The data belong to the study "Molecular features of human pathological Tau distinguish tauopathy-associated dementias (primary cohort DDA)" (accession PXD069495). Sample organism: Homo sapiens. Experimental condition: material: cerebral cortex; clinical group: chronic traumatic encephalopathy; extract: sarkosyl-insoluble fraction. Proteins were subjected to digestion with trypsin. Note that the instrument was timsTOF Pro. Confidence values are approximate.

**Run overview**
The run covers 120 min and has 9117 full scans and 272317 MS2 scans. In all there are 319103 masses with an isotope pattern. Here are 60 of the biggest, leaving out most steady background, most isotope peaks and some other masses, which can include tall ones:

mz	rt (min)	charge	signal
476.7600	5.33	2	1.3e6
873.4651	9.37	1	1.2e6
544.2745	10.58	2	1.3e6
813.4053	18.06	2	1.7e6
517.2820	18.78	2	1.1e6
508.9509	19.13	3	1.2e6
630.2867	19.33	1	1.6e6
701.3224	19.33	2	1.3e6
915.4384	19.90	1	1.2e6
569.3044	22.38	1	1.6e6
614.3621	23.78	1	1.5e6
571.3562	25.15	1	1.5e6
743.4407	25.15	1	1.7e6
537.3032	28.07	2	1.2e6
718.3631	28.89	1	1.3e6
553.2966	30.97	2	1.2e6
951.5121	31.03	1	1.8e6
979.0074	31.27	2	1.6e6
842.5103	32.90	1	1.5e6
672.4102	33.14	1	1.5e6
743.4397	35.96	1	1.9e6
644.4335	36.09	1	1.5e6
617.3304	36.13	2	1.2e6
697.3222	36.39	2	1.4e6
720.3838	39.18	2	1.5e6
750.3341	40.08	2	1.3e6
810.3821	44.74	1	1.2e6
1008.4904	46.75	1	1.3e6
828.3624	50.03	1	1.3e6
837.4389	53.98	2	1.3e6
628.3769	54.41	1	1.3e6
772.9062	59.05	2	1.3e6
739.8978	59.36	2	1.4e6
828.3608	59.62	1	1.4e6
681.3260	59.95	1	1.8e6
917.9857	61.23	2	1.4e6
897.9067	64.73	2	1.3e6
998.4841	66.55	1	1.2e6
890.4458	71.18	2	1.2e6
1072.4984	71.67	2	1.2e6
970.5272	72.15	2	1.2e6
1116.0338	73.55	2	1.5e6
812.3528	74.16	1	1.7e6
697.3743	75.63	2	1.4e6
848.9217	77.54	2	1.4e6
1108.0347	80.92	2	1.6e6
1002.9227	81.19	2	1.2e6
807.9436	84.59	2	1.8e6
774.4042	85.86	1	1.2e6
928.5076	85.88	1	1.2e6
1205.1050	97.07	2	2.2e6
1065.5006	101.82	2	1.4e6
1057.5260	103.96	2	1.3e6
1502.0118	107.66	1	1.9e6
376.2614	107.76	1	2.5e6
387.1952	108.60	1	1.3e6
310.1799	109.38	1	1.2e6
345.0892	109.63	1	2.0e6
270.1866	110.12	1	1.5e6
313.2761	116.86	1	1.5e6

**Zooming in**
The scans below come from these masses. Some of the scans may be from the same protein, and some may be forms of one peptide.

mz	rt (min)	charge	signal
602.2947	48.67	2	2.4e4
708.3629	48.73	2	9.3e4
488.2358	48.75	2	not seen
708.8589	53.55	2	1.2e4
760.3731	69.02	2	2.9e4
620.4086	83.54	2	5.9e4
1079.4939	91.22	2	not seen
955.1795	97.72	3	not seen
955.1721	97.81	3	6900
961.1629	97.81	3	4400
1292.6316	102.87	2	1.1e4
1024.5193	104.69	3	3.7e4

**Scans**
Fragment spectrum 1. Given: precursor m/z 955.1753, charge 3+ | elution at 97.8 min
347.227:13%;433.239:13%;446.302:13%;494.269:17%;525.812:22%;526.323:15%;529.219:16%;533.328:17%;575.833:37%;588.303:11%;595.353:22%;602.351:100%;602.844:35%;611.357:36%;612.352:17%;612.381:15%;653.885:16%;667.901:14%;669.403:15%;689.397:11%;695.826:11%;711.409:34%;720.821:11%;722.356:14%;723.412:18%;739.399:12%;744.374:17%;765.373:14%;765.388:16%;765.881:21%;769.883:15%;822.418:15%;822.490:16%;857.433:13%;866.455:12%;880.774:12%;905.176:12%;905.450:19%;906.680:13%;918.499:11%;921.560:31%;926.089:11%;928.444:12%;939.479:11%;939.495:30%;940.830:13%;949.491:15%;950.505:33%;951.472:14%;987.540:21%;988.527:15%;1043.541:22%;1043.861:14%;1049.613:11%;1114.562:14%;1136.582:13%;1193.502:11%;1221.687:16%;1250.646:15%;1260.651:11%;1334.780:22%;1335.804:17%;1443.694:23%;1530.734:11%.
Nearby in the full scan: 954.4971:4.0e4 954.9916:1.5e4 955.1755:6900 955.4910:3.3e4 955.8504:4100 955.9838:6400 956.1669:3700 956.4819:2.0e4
Possible identities:
* RPLIDQVVQTALSET(-h2o)QDPEEVSVTVK [0.40]
* RPLIDQVVQTALSETQD(-h2o)PEEVSVTVK [0.20]
* RPLIDQVVQTALSE(-h2o)TQDPEEVSVTVK [0.20]
* RPLIDQVVQTALS(-h2o)ETQDPEEVSVTVK [0.05]
Positional isomers that this scan does not fully resolve.
Source protein: Clathrin heavy chain 1 (CLTC, Q00610)
Fragment ions, taking the likeliest candidate: [(347.227, "y(3)"), (446.302, "y(4)"), (494.269, "y(9)++"), (533.328, "y(5)"), (575.833, "b(10)++"), (595.353, "b(5)"), (602.351, "b(11)-H2O++"), (602.844, "b(11)-NH3++"), (611.357, "b(11)++"), (667.901, "b(12)++"), (711.409, "b(13)++"), (723.412, "b(6)"), (765.373, "y(14)++"), (765.881, "y(14)++ M+1"), (822.490, "b(7)"), (857.433, "y(16)++"), (921.560, "b(8)"), (949.491, "prec-NH3+++"), (987.540, "y(9)"), (1043.541, "b(19)-NH3++"), (1049.613, "b(9)"), (1221.687, "b(11)"), (1250.646, "b(23)-NH3++"), (1334.780, "b(12)")]

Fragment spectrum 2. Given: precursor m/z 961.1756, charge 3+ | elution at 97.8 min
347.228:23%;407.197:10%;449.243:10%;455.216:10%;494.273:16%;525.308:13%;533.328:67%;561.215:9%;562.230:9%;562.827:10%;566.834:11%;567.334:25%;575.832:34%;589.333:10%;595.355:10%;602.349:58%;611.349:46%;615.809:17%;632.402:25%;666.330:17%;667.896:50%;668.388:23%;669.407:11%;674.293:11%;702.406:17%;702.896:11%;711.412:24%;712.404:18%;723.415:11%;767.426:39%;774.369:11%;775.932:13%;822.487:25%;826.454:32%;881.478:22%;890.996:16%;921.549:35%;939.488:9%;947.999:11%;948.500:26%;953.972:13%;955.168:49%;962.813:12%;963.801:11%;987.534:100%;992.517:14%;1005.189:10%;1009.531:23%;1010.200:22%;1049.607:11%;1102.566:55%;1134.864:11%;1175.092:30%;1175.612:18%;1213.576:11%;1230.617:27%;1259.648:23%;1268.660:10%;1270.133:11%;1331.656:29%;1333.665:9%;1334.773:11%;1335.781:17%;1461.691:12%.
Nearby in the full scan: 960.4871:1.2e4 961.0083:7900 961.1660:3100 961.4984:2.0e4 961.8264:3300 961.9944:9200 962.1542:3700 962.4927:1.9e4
Possible identities:
* RPLIDQVVQTALSETQDPEEVSVTVK [0.98]
Source protein: Clathrin heavy chain 1 (CLTC, Q00610)
Fragment ions: [(347.228, "y(3)"), (455.216, "internal-PEEV"), (494.273, "y(9)++"), (525.308, "b(9)++"), (533.328, "y(5)"), (566.834, "b(10)-H2O++"), (575.832, "b(10)++"), (595.355, "b(5)"), (602.349, "b(11)-H2O++"), (611.349, "b(11)++"), (615.809, "y(11)++"), (632.402, "y(6)"), (666.330, "y(12)++"), (667.896, "b(12)++"), (702.406, "b(13)-H2O++"), (702.896, "b(13)-NH3++"), (711.412, "b(13)++"), (723.415, "b(6)"), (767.426, "b(14)-NH3++"), (774.369, "y(14)++"), (775.932, "b(14)++"), (822.487, "b(7)"), (826.454, "b(15)++"), (881.478, "b(16)-H2O++"), (921.549, "b(8)"), (939.488, "b(17)-NH3++"), (947.999, "b(17)++"), (955.168, "prec-H2O+++"), (987.534, "y(9)"), (1049.607, "b(9)"), (1102.566, "y(10)"), (1175.092, "b(21)++"), (1213.576, "y(11)-NH3"), (1230.617, "y(11)"), (1259.648, "b(23)-NH3++"), (1331.656, "y(12)"), (1334.773, "b(12)"), (1335.781, "b(12) M+1")]

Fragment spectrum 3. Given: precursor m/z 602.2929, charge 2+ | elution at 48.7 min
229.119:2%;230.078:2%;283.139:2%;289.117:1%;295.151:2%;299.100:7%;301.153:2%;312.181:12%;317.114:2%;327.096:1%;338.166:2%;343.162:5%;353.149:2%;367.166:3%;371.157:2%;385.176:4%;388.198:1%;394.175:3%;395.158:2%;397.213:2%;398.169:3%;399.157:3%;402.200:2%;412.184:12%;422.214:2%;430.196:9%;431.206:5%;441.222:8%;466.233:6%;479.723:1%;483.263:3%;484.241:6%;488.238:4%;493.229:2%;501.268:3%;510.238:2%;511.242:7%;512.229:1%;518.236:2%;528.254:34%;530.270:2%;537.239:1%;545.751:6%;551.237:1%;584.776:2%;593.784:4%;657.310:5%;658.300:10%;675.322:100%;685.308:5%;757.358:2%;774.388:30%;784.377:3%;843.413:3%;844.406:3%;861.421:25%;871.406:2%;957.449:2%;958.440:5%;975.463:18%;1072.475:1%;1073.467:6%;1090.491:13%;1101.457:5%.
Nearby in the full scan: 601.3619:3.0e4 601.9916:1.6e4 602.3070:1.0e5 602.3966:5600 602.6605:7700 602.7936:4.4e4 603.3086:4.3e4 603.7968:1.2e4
Possible identities:
* LDNSVFSEHR [0.99]
Source protein: Clathrin heavy chain 1 (CLTC, Q00610) (or a close relative)
Fragment ions: [(229.119, "b(2)"), (230.078, "internal-DN"), (283.139, "internal-NSV-H2O"), (295.151, "y(2)-NH3"), (301.153, "internal-NSV"), (312.181, "y(2)"), (338.166, "y(5)++"), (343.162, "b(3)"), (402.200, "a(4)"), (412.184, "b(4)-H2O"), (422.214, "y(7)-H2O++"), (430.196, "b(4)"), (441.222, "y(3)"), (479.723, "y(8)-NH3++"), (488.238, "y(8)++"), (510.238, "y(4)-H2O"), (512.229, "b(5)-NH3"), (528.254, "y(4)"), (537.239, "y(9)-NH3++"), (545.751, "y(9)++"), (593.784, "prec-NH3++"), (657.310, "y(5)-H2O"), (658.300, "y(5)-NH3"), (675.322, "y(5)"), (757.358, "y(6)-NH3"), (774.388, "y(6)"), (843.413, "y(7)-H2O"), (844.406, "y(7)-NH3"), (861.421, "y(7)"), (957.449, "y(8)-H2O"), (958.440, "y(8)-NH3"), (975.463, "y(8)"), (1072.475, "y(9)-H2O"), (1073.467, "y(9)-NH3"), (1090.491, "y(9)")]

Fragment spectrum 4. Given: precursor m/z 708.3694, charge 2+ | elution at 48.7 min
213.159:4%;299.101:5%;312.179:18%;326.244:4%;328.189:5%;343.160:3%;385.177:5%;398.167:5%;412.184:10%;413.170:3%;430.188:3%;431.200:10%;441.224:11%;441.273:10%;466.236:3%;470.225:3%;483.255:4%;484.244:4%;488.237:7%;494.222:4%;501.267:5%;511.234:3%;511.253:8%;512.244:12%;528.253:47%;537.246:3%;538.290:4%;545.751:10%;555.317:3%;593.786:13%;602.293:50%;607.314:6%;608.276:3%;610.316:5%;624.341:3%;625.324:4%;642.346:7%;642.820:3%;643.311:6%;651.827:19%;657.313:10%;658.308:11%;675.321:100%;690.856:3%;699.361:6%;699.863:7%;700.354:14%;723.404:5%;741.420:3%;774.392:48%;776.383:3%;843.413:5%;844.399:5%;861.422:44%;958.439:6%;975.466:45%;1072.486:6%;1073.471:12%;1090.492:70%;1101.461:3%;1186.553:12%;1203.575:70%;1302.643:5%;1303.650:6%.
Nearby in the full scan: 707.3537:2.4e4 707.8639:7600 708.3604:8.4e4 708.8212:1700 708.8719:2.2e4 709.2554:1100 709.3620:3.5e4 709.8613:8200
Compared with scan 3, the neutral mass is about 212.15 Da heavier. The peaks in common include scan 3's y(4), y(5), y(6), y(7), y(8), y(8)++, y(9) and y(9)++. Moved by the same mass: that scan's b(2) to 441.273 (b(4) here), b(3) to 555.317 (b(5) here), b(4) to 642.346 (b(6) here).
Possible identities:
* IVLDNSVFSEHR [0.99]
Source protein: Clathrin heavy chain 1 (CLTC, Q00610) (or a close relative)
Fragment ions: [(213.159, "b(2)"), (312.179, "y(2)"), (326.244, "b(3)"), (328.189, "internal-VLD"), (343.160, "internal-LDN"), (441.224, "y(3)"), (441.273, "b(4)"), (488.237, "y(8)++"), (511.234, "y(4)-NH3"), (528.253, "y(4)"), (538.290, "b(5)-NH3"), (545.751, "y(9)++"), (555.317, "b(5)"), (593.786, "y(10)-NH3++"), (602.293, "y(10)++"), (624.341, "b(6)-H2O"), (625.324, "b(6)-NH3"), (642.346, "b(6)"), (642.820, "y(11)-H2O++"), (643.311, "y(11)-NH3++"), (651.827, "y(11)++"), (657.313, "y(5)-H2O"), (675.321, "y(5)"), (699.361, "prec-H2O++"), (699.863, "prec-NH3++"), (723.404, "b(7)-H2O"), (741.420, "b(7)"), (774.392, "y(6)"), (843.413, "y(7)-H2O"), (844.399, "y(7)-NH3"), (861.422, "y(7)"), (958.439, "y(8)-NH3"), (975.466, "y(8)"), (1072.486, "y(9)-H2O"), (1073.471, "y(9)-NH3"), (1090.492, "y(9)"), (1186.553, "y(10)-NH3"), (1203.575, "y(10)"), (1302.643, "y(11)"), (1303.650, "y(11) M+1")]

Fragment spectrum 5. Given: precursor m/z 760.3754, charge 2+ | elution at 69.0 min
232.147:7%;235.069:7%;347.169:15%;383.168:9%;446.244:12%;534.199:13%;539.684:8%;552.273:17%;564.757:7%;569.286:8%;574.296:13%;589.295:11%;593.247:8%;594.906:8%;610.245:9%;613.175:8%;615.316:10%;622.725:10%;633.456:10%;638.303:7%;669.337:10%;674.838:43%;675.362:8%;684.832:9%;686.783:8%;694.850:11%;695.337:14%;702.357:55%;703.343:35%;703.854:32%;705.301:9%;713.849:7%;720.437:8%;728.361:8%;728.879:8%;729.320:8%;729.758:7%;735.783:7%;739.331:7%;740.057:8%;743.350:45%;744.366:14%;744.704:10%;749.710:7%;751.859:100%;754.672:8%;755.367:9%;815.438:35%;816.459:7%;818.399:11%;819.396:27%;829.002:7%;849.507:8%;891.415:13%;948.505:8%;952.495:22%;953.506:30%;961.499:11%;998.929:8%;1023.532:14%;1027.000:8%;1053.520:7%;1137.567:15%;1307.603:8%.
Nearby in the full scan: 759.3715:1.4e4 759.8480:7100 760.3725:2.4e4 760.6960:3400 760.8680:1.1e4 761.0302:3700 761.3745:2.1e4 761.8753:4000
Possible identities:
* NGPNNAHIQQVGDR [0.99]
Source protein: Clathrin heavy chain 1 (CLTC, Q00610) (or a close relative)
Fragment ions: [(347.169, "y(3)"), (383.168, "b(4)"), (446.244, "y(4)"), (569.286, "y(10)++"), (574.296, "y(5)"), (674.838, "y(12)++"), (694.850, "y(13)-NH3++"), (702.357, "y(6)"), (703.343, "y(13)++"), (705.301, "b(7)"), (751.859, "prec-NH3++"), (815.438, "y(7)"), (818.399, "b(8)"), (952.495, "y(8)"), (1023.532, "y(9)"), (1137.567, "y(10)")]

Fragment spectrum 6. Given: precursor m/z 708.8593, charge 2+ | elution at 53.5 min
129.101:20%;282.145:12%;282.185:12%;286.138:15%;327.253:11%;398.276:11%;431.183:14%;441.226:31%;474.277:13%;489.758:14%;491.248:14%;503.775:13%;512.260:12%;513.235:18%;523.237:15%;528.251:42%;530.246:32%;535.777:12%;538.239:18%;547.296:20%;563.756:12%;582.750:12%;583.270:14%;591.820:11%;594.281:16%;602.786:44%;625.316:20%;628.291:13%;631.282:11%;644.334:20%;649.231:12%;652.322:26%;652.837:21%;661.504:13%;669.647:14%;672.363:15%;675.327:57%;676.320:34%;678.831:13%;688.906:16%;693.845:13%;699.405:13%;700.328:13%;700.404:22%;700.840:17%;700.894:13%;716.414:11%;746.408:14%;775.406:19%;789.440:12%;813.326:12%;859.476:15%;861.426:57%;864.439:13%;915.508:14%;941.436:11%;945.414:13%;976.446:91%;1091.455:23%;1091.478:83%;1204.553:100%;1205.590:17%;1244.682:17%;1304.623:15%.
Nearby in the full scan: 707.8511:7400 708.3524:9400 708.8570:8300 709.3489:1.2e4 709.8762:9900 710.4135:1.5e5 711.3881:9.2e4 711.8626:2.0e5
Relative to scan 4, this peptide measures about 0.98 Da heavier. Shared peaks include that scan's y(3), y(4), y(5) and y(7). Moved by the same mass, divided by the ion's charge: scan 4's y(8) to 976.446, y(9) to 1091.478, y(10) to 1204.553, y(10)++ to 602.786, y(11)++ to 652.322.
Possible identities:
* IVLDN(deam)SVFSEHR [0.99]
Source protein: Clathrin heavy chain 1 (CLTC, Q00610) (or a close relative)
Fragment ions: [(441.226, "y(3)"), (528.251, "y(4)"), (594.281, "y(10)-NH3++"), (602.786, "y(10)++"), (625.316, "b(6)-H2O"), (652.322, "y(11)++"), (675.327, "y(5)"), (861.426, "y(7)"), (976.446, "y(8)"), (1091.478, "y(9)"), (1204.553, "y(10)")]

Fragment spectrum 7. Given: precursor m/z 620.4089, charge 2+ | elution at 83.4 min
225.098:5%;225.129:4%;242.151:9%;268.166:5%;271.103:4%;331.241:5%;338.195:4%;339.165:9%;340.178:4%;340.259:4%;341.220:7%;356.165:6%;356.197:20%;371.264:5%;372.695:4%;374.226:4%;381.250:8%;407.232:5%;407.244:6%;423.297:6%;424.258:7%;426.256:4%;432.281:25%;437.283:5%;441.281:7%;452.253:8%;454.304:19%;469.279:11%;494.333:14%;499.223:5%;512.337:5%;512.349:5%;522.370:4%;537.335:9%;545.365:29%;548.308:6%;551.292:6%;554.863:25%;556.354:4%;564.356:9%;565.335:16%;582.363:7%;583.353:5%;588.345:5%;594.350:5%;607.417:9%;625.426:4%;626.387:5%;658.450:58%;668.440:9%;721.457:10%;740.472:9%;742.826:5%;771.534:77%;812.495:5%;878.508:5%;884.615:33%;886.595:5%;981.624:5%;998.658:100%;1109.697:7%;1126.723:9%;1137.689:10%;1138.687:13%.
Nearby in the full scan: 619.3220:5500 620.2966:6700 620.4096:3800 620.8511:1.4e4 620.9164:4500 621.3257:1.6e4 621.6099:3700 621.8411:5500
Possible identities:
* LQNLLILTAIK [0.99]
Source protein: Clathrin heavy chain 1 (CLTC, Q00610) (or a close relative)
Fragment ions: [(242.151, "b(2)"), (339.165, "b(3)-NH3"), (340.259, "internal-LLI"), (341.220, "internal-NLL"), (356.197, "b(3)"), (432.281, "y(4)"), (441.281, "a(4)"), (452.253, "b(4)-NH3"), (454.304, "internal-NLLI"), (469.279, "b(4)"), (545.365, "y(5)"), (554.863, "y(10)-H2O++"), (564.356, "b(5)-H2O"), (565.335, "b(5)-NH3"), (582.363, "b(5)"), (658.450, "y(6)"), (771.534, "y(7)"), (884.615, "y(8)"), (981.624, "y(9)-NH3"), (998.658, "y(9)"), (1109.697, "y(10)-NH3"), (1126.723, "y(10)")]

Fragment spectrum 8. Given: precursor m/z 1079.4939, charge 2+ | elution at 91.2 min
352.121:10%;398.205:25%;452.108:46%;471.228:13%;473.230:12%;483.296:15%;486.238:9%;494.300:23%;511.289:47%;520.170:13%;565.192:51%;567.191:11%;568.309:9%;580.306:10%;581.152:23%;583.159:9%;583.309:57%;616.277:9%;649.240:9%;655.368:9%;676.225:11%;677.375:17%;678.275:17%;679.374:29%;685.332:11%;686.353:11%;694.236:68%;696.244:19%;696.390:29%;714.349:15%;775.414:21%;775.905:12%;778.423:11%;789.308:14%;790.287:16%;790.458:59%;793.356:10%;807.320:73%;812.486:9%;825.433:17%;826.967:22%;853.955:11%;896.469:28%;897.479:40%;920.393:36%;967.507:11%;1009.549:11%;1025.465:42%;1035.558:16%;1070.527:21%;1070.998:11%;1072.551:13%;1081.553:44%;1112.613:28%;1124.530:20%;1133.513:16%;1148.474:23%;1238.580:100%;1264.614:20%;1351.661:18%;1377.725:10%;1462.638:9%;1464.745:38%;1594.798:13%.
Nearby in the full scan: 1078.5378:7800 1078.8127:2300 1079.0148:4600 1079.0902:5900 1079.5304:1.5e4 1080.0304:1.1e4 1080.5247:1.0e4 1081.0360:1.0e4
Possible identities:
* GQC(triox)DLELINVC(pam)NENSLFK [0.35]
Source protein: Clathrin heavy chain 1 (CLTC, Q00610), if the peptide is right
Fragment ions: [(452.108, "b(4)"), (494.300, "y(4)"), (565.192, "b(5)"), (676.225, "b(6)-H2O"), (694.236, "b(6)"), (789.308, "b(7)-H2O"), (790.287, "b(7)-NH3"), (807.320, "b(7)"), (853.955, "y(14)++"), (920.393, "b(8)"), (1025.465, "y(8)"), (1070.998, "prec-NH3++"), (1124.530, "y(9)"), (1133.513, "b(10)"), (1238.580, "y(10)"), (1351.661, "y(11)"), (1464.745, "y(12)")]

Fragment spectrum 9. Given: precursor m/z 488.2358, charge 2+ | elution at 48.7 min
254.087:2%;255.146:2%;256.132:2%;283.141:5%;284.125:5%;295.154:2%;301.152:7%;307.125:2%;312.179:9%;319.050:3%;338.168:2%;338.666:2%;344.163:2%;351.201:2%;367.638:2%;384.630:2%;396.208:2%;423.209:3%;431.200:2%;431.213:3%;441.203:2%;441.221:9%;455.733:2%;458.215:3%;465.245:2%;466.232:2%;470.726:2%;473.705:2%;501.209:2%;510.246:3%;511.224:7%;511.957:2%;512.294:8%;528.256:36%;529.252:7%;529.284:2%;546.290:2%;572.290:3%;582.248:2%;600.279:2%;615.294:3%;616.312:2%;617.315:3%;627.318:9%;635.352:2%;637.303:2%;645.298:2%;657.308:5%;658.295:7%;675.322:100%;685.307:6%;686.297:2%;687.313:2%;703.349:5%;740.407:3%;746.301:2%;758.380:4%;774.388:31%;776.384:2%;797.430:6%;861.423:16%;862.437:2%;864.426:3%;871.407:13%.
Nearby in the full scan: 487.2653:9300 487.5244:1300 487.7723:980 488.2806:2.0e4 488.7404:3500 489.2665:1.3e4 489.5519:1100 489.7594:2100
Relative to scan 3, the neutral mass is about 228.11 Da lighter. Shared peaks include that scan's y(2), y(3), y(4), y(5), y(5)++, y(6) and y(7).
Possible identities:
* NSVFSEHR [0.99]
Source protein: Clathrin heavy chain 1 (CLTC, Q00610) (or a close relative)
Fragment ions: [(283.141, "b(3)-H2O"), (284.125, "b(3)-NH3"), (295.154, "y(2)-NH3"), (301.152, "b(3)"), (312.179, "y(2)"), (338.168, "y(5)++"), (423.209, "y(3)-H2O"), (431.200, "b(4)-NH3"), (431.213, "y(7)++"), (441.221, "y(3)"), (501.209, "internal-FSEH"), (510.246, "y(4)-H2O"), (511.224, "y(4)-NH3"), (528.256, "y(4)"), (657.308, "y(5)-H2O"), (658.295, "y(5)-NH3"), (675.322, "y(5)"), (774.388, "y(6)"), (861.423, "y(7)")]

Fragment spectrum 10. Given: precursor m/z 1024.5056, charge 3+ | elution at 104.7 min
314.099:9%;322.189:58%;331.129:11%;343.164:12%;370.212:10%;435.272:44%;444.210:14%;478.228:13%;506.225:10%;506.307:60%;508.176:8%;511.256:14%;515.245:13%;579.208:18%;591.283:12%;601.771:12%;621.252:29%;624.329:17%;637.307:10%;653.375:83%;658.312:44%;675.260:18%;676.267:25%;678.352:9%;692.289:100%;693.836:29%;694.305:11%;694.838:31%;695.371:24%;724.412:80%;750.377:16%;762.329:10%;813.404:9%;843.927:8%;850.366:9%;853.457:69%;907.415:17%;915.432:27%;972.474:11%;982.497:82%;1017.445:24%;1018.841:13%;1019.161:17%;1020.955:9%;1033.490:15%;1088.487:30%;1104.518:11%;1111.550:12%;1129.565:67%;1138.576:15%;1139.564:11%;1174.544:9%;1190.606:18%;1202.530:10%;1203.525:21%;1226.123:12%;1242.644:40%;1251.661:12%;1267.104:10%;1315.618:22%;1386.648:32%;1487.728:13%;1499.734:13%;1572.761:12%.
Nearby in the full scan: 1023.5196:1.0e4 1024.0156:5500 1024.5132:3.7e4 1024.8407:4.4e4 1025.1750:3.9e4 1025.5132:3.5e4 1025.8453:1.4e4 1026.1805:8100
Possible identities:
* LDNYDAPDIANIAISNELFEEAFAIFR [0.99]
Source protein: Clathrin heavy chain 1 (CLTC, Q00610)
Fragment ions: [(322.189, "y(2)"), (343.164, "b(3)"), (435.272, "y(3)"), (444.210, "internal-ISNE"), (478.228, "a(4)"), (506.225, "b(4)"), (506.307, "y(4)"), (621.252, "b(5)"), (624.329, "internal-PDIANI"), (653.375, "y(5)"), (675.260, "b(6)-NH3"), (692.289, "b(6)"), (724.412, "y(6)"), (853.457, "y(7)"), (982.497, "y(8)"), (1017.445, "b(9)"), (1018.841, "prec-NH3+++"), (1088.487, "b(10)"), (1111.550, "y(9)-H2O"), (1129.565, "y(9)"), (1190.606, "y(21)++"), (1202.530, "b(11)"), (1226.123, "y(22)++"), (1242.644, "y(10)"), (1315.618, "b(12)"), (1386.648, "b(13)"), (1499.734, "b(14)"), (1572.761, "y(13)")]

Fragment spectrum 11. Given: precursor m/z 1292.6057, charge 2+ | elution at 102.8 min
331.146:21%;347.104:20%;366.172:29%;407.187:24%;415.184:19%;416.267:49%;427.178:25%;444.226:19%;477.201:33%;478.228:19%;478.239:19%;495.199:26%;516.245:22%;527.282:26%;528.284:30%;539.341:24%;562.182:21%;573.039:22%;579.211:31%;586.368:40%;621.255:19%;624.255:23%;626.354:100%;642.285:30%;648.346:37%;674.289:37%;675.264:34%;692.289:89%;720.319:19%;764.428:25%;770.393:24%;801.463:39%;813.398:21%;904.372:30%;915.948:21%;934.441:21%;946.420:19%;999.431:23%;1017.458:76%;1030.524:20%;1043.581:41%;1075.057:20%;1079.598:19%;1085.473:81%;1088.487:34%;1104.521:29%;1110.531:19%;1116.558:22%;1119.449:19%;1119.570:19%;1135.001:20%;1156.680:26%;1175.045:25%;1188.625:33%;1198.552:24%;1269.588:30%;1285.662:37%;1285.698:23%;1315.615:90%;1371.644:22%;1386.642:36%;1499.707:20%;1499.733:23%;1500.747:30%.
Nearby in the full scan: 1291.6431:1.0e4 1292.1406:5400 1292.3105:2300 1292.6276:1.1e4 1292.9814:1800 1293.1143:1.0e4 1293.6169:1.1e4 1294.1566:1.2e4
Relative to scan 10, this peptide measures about 487.30 Da lighter. The peaks in common include scan 10's b(5), b(6), b(9), b(10), b(12), b(13) and b(14). Moved by the same mass: scan 10's y(8) to 495.199 (y(4) here), y(13) to 1085.473 (y(9) here).
Possible identities:
* LDNYDAPDIANIAISNELFEEAF [0.99]
Source protein: Clathrin heavy chain 1 (CLTC, Q00610)
Fragment ions: [(366.172, "y(3)"), (477.201, "y(4)-H2O"), (495.199, "y(4)"), (621.255, "b(5)"), (624.255, "y(5)-H2O"), (642.285, "y(5)"), (674.289, "b(6)-H2O"), (675.264, "b(6)-NH3"), (692.289, "b(6)"), (904.372, "b(8)"), (999.431, "b(9)-H2O"), (1017.458, "b(9)"), (1085.473, "y(9)"), (1088.487, "b(10)"), (1198.552, "y(10)"), (1269.588, "y(11)"), (1315.615, "b(12)"), (1386.642, "b(13)"), (1499.733, "b(14)"), (1500.747, "b(14) M+1")]

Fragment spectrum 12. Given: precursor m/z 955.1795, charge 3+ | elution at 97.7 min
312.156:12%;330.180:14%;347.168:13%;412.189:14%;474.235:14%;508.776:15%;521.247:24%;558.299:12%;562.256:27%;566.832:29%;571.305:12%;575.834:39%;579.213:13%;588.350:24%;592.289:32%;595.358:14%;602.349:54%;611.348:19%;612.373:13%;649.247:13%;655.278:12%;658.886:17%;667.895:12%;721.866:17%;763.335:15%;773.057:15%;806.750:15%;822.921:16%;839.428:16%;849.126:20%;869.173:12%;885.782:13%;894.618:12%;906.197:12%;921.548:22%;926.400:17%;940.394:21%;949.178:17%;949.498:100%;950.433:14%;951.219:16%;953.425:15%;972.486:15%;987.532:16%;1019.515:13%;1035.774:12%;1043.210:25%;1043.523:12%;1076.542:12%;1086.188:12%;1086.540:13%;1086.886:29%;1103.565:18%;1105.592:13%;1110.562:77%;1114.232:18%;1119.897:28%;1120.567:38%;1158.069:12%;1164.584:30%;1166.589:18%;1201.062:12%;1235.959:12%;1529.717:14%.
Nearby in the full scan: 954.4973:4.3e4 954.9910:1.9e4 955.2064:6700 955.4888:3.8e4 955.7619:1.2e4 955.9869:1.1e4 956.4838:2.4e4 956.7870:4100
Possible identities:
* RPLIDQVVQTALSET(-h2o)QDPEEVSVTVK [0.10]
* RPLIDQVVQTALS(-h2o)ETQDPEEVSVTVK [0.10]
* RPLIDQVVQTALSETQD(-h2o)PEEVSVTVK [0.05]
* RPLIDQVVQTALSE(-h2o)TQDPEEVSVTVK [0.05]
Positional isomers that this scan does not fully resolve.
Source protein: Clathrin heavy chain 1 (CLTC, Q00610), if the peptide is right
Fragment ions, taking the likeliest candidate: [(566.832, "b(10)-H2O++"), (575.834, "b(10)++"), (595.358, "b(5)"), (602.349, "b(11)-H2O++"), (611.348, "b(11)++"), (658.886, "b(12)-H2O++"), (667.895, "b(12)++"), (721.866, "y(13)++"), (921.548, "b(8)"), (949.178, "prec-H2O+++"), (949.498, "prec-NH3+++"), (987.532, "y(9)"), (1043.523, "b(19)-NH3++"), (1529.717, "y(14)")]

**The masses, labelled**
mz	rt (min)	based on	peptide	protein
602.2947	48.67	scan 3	LDNSVFSEHR	CLTC (or a close relative)
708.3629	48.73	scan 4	IVLDNSVFSEHR	CLTC (or a close relative)
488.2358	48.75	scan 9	NSVFSEHR	CLTC (or a close relative)
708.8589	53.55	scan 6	IVLDN(deam)SVFSEHR	CLTC (or a close relative)
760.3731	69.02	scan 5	NGPNNAHIQQVGDR	CLTC (or a close relative)
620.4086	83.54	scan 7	LQNLLILTAIK	CLTC (or a close relative)
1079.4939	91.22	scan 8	GQC(triox)DLELINVC(pam)NENSLFK (only a guess)	CLTC, if the peptide is right
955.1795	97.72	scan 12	RPLIDQVVQTALSET(-h2o)QDPEEVSVTVK (only a guess)	CLTC, if the peptide is right
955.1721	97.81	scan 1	RPLIDQVVQTALSET(-h2o)QDPEEVSVTVK (site uncertain)	CLTC
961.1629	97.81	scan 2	RPLIDQVVQTALSETQDPEEVSVTVK	CLTC
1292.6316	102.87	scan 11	LDNYDAPDIANIAISNELFEEAF	CLTC
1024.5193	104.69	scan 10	LDNYDAPDIANIAISNELFEEAFAIFR	CLTC

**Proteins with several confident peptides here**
- Scans 1, 2, 3, 4, 5, 6, 7, 9, 10 and 11: 8 peptides of Clathrin heavy chain 1 (CLTC, Q00610). These scans cover residues 968-993, 1011-1022, 1024-1034, 1047-1073 and 1191-1204 of its 1675 residues. 5 of the peptides could also come from a close relative. Scans 8 and 12 may belong here too.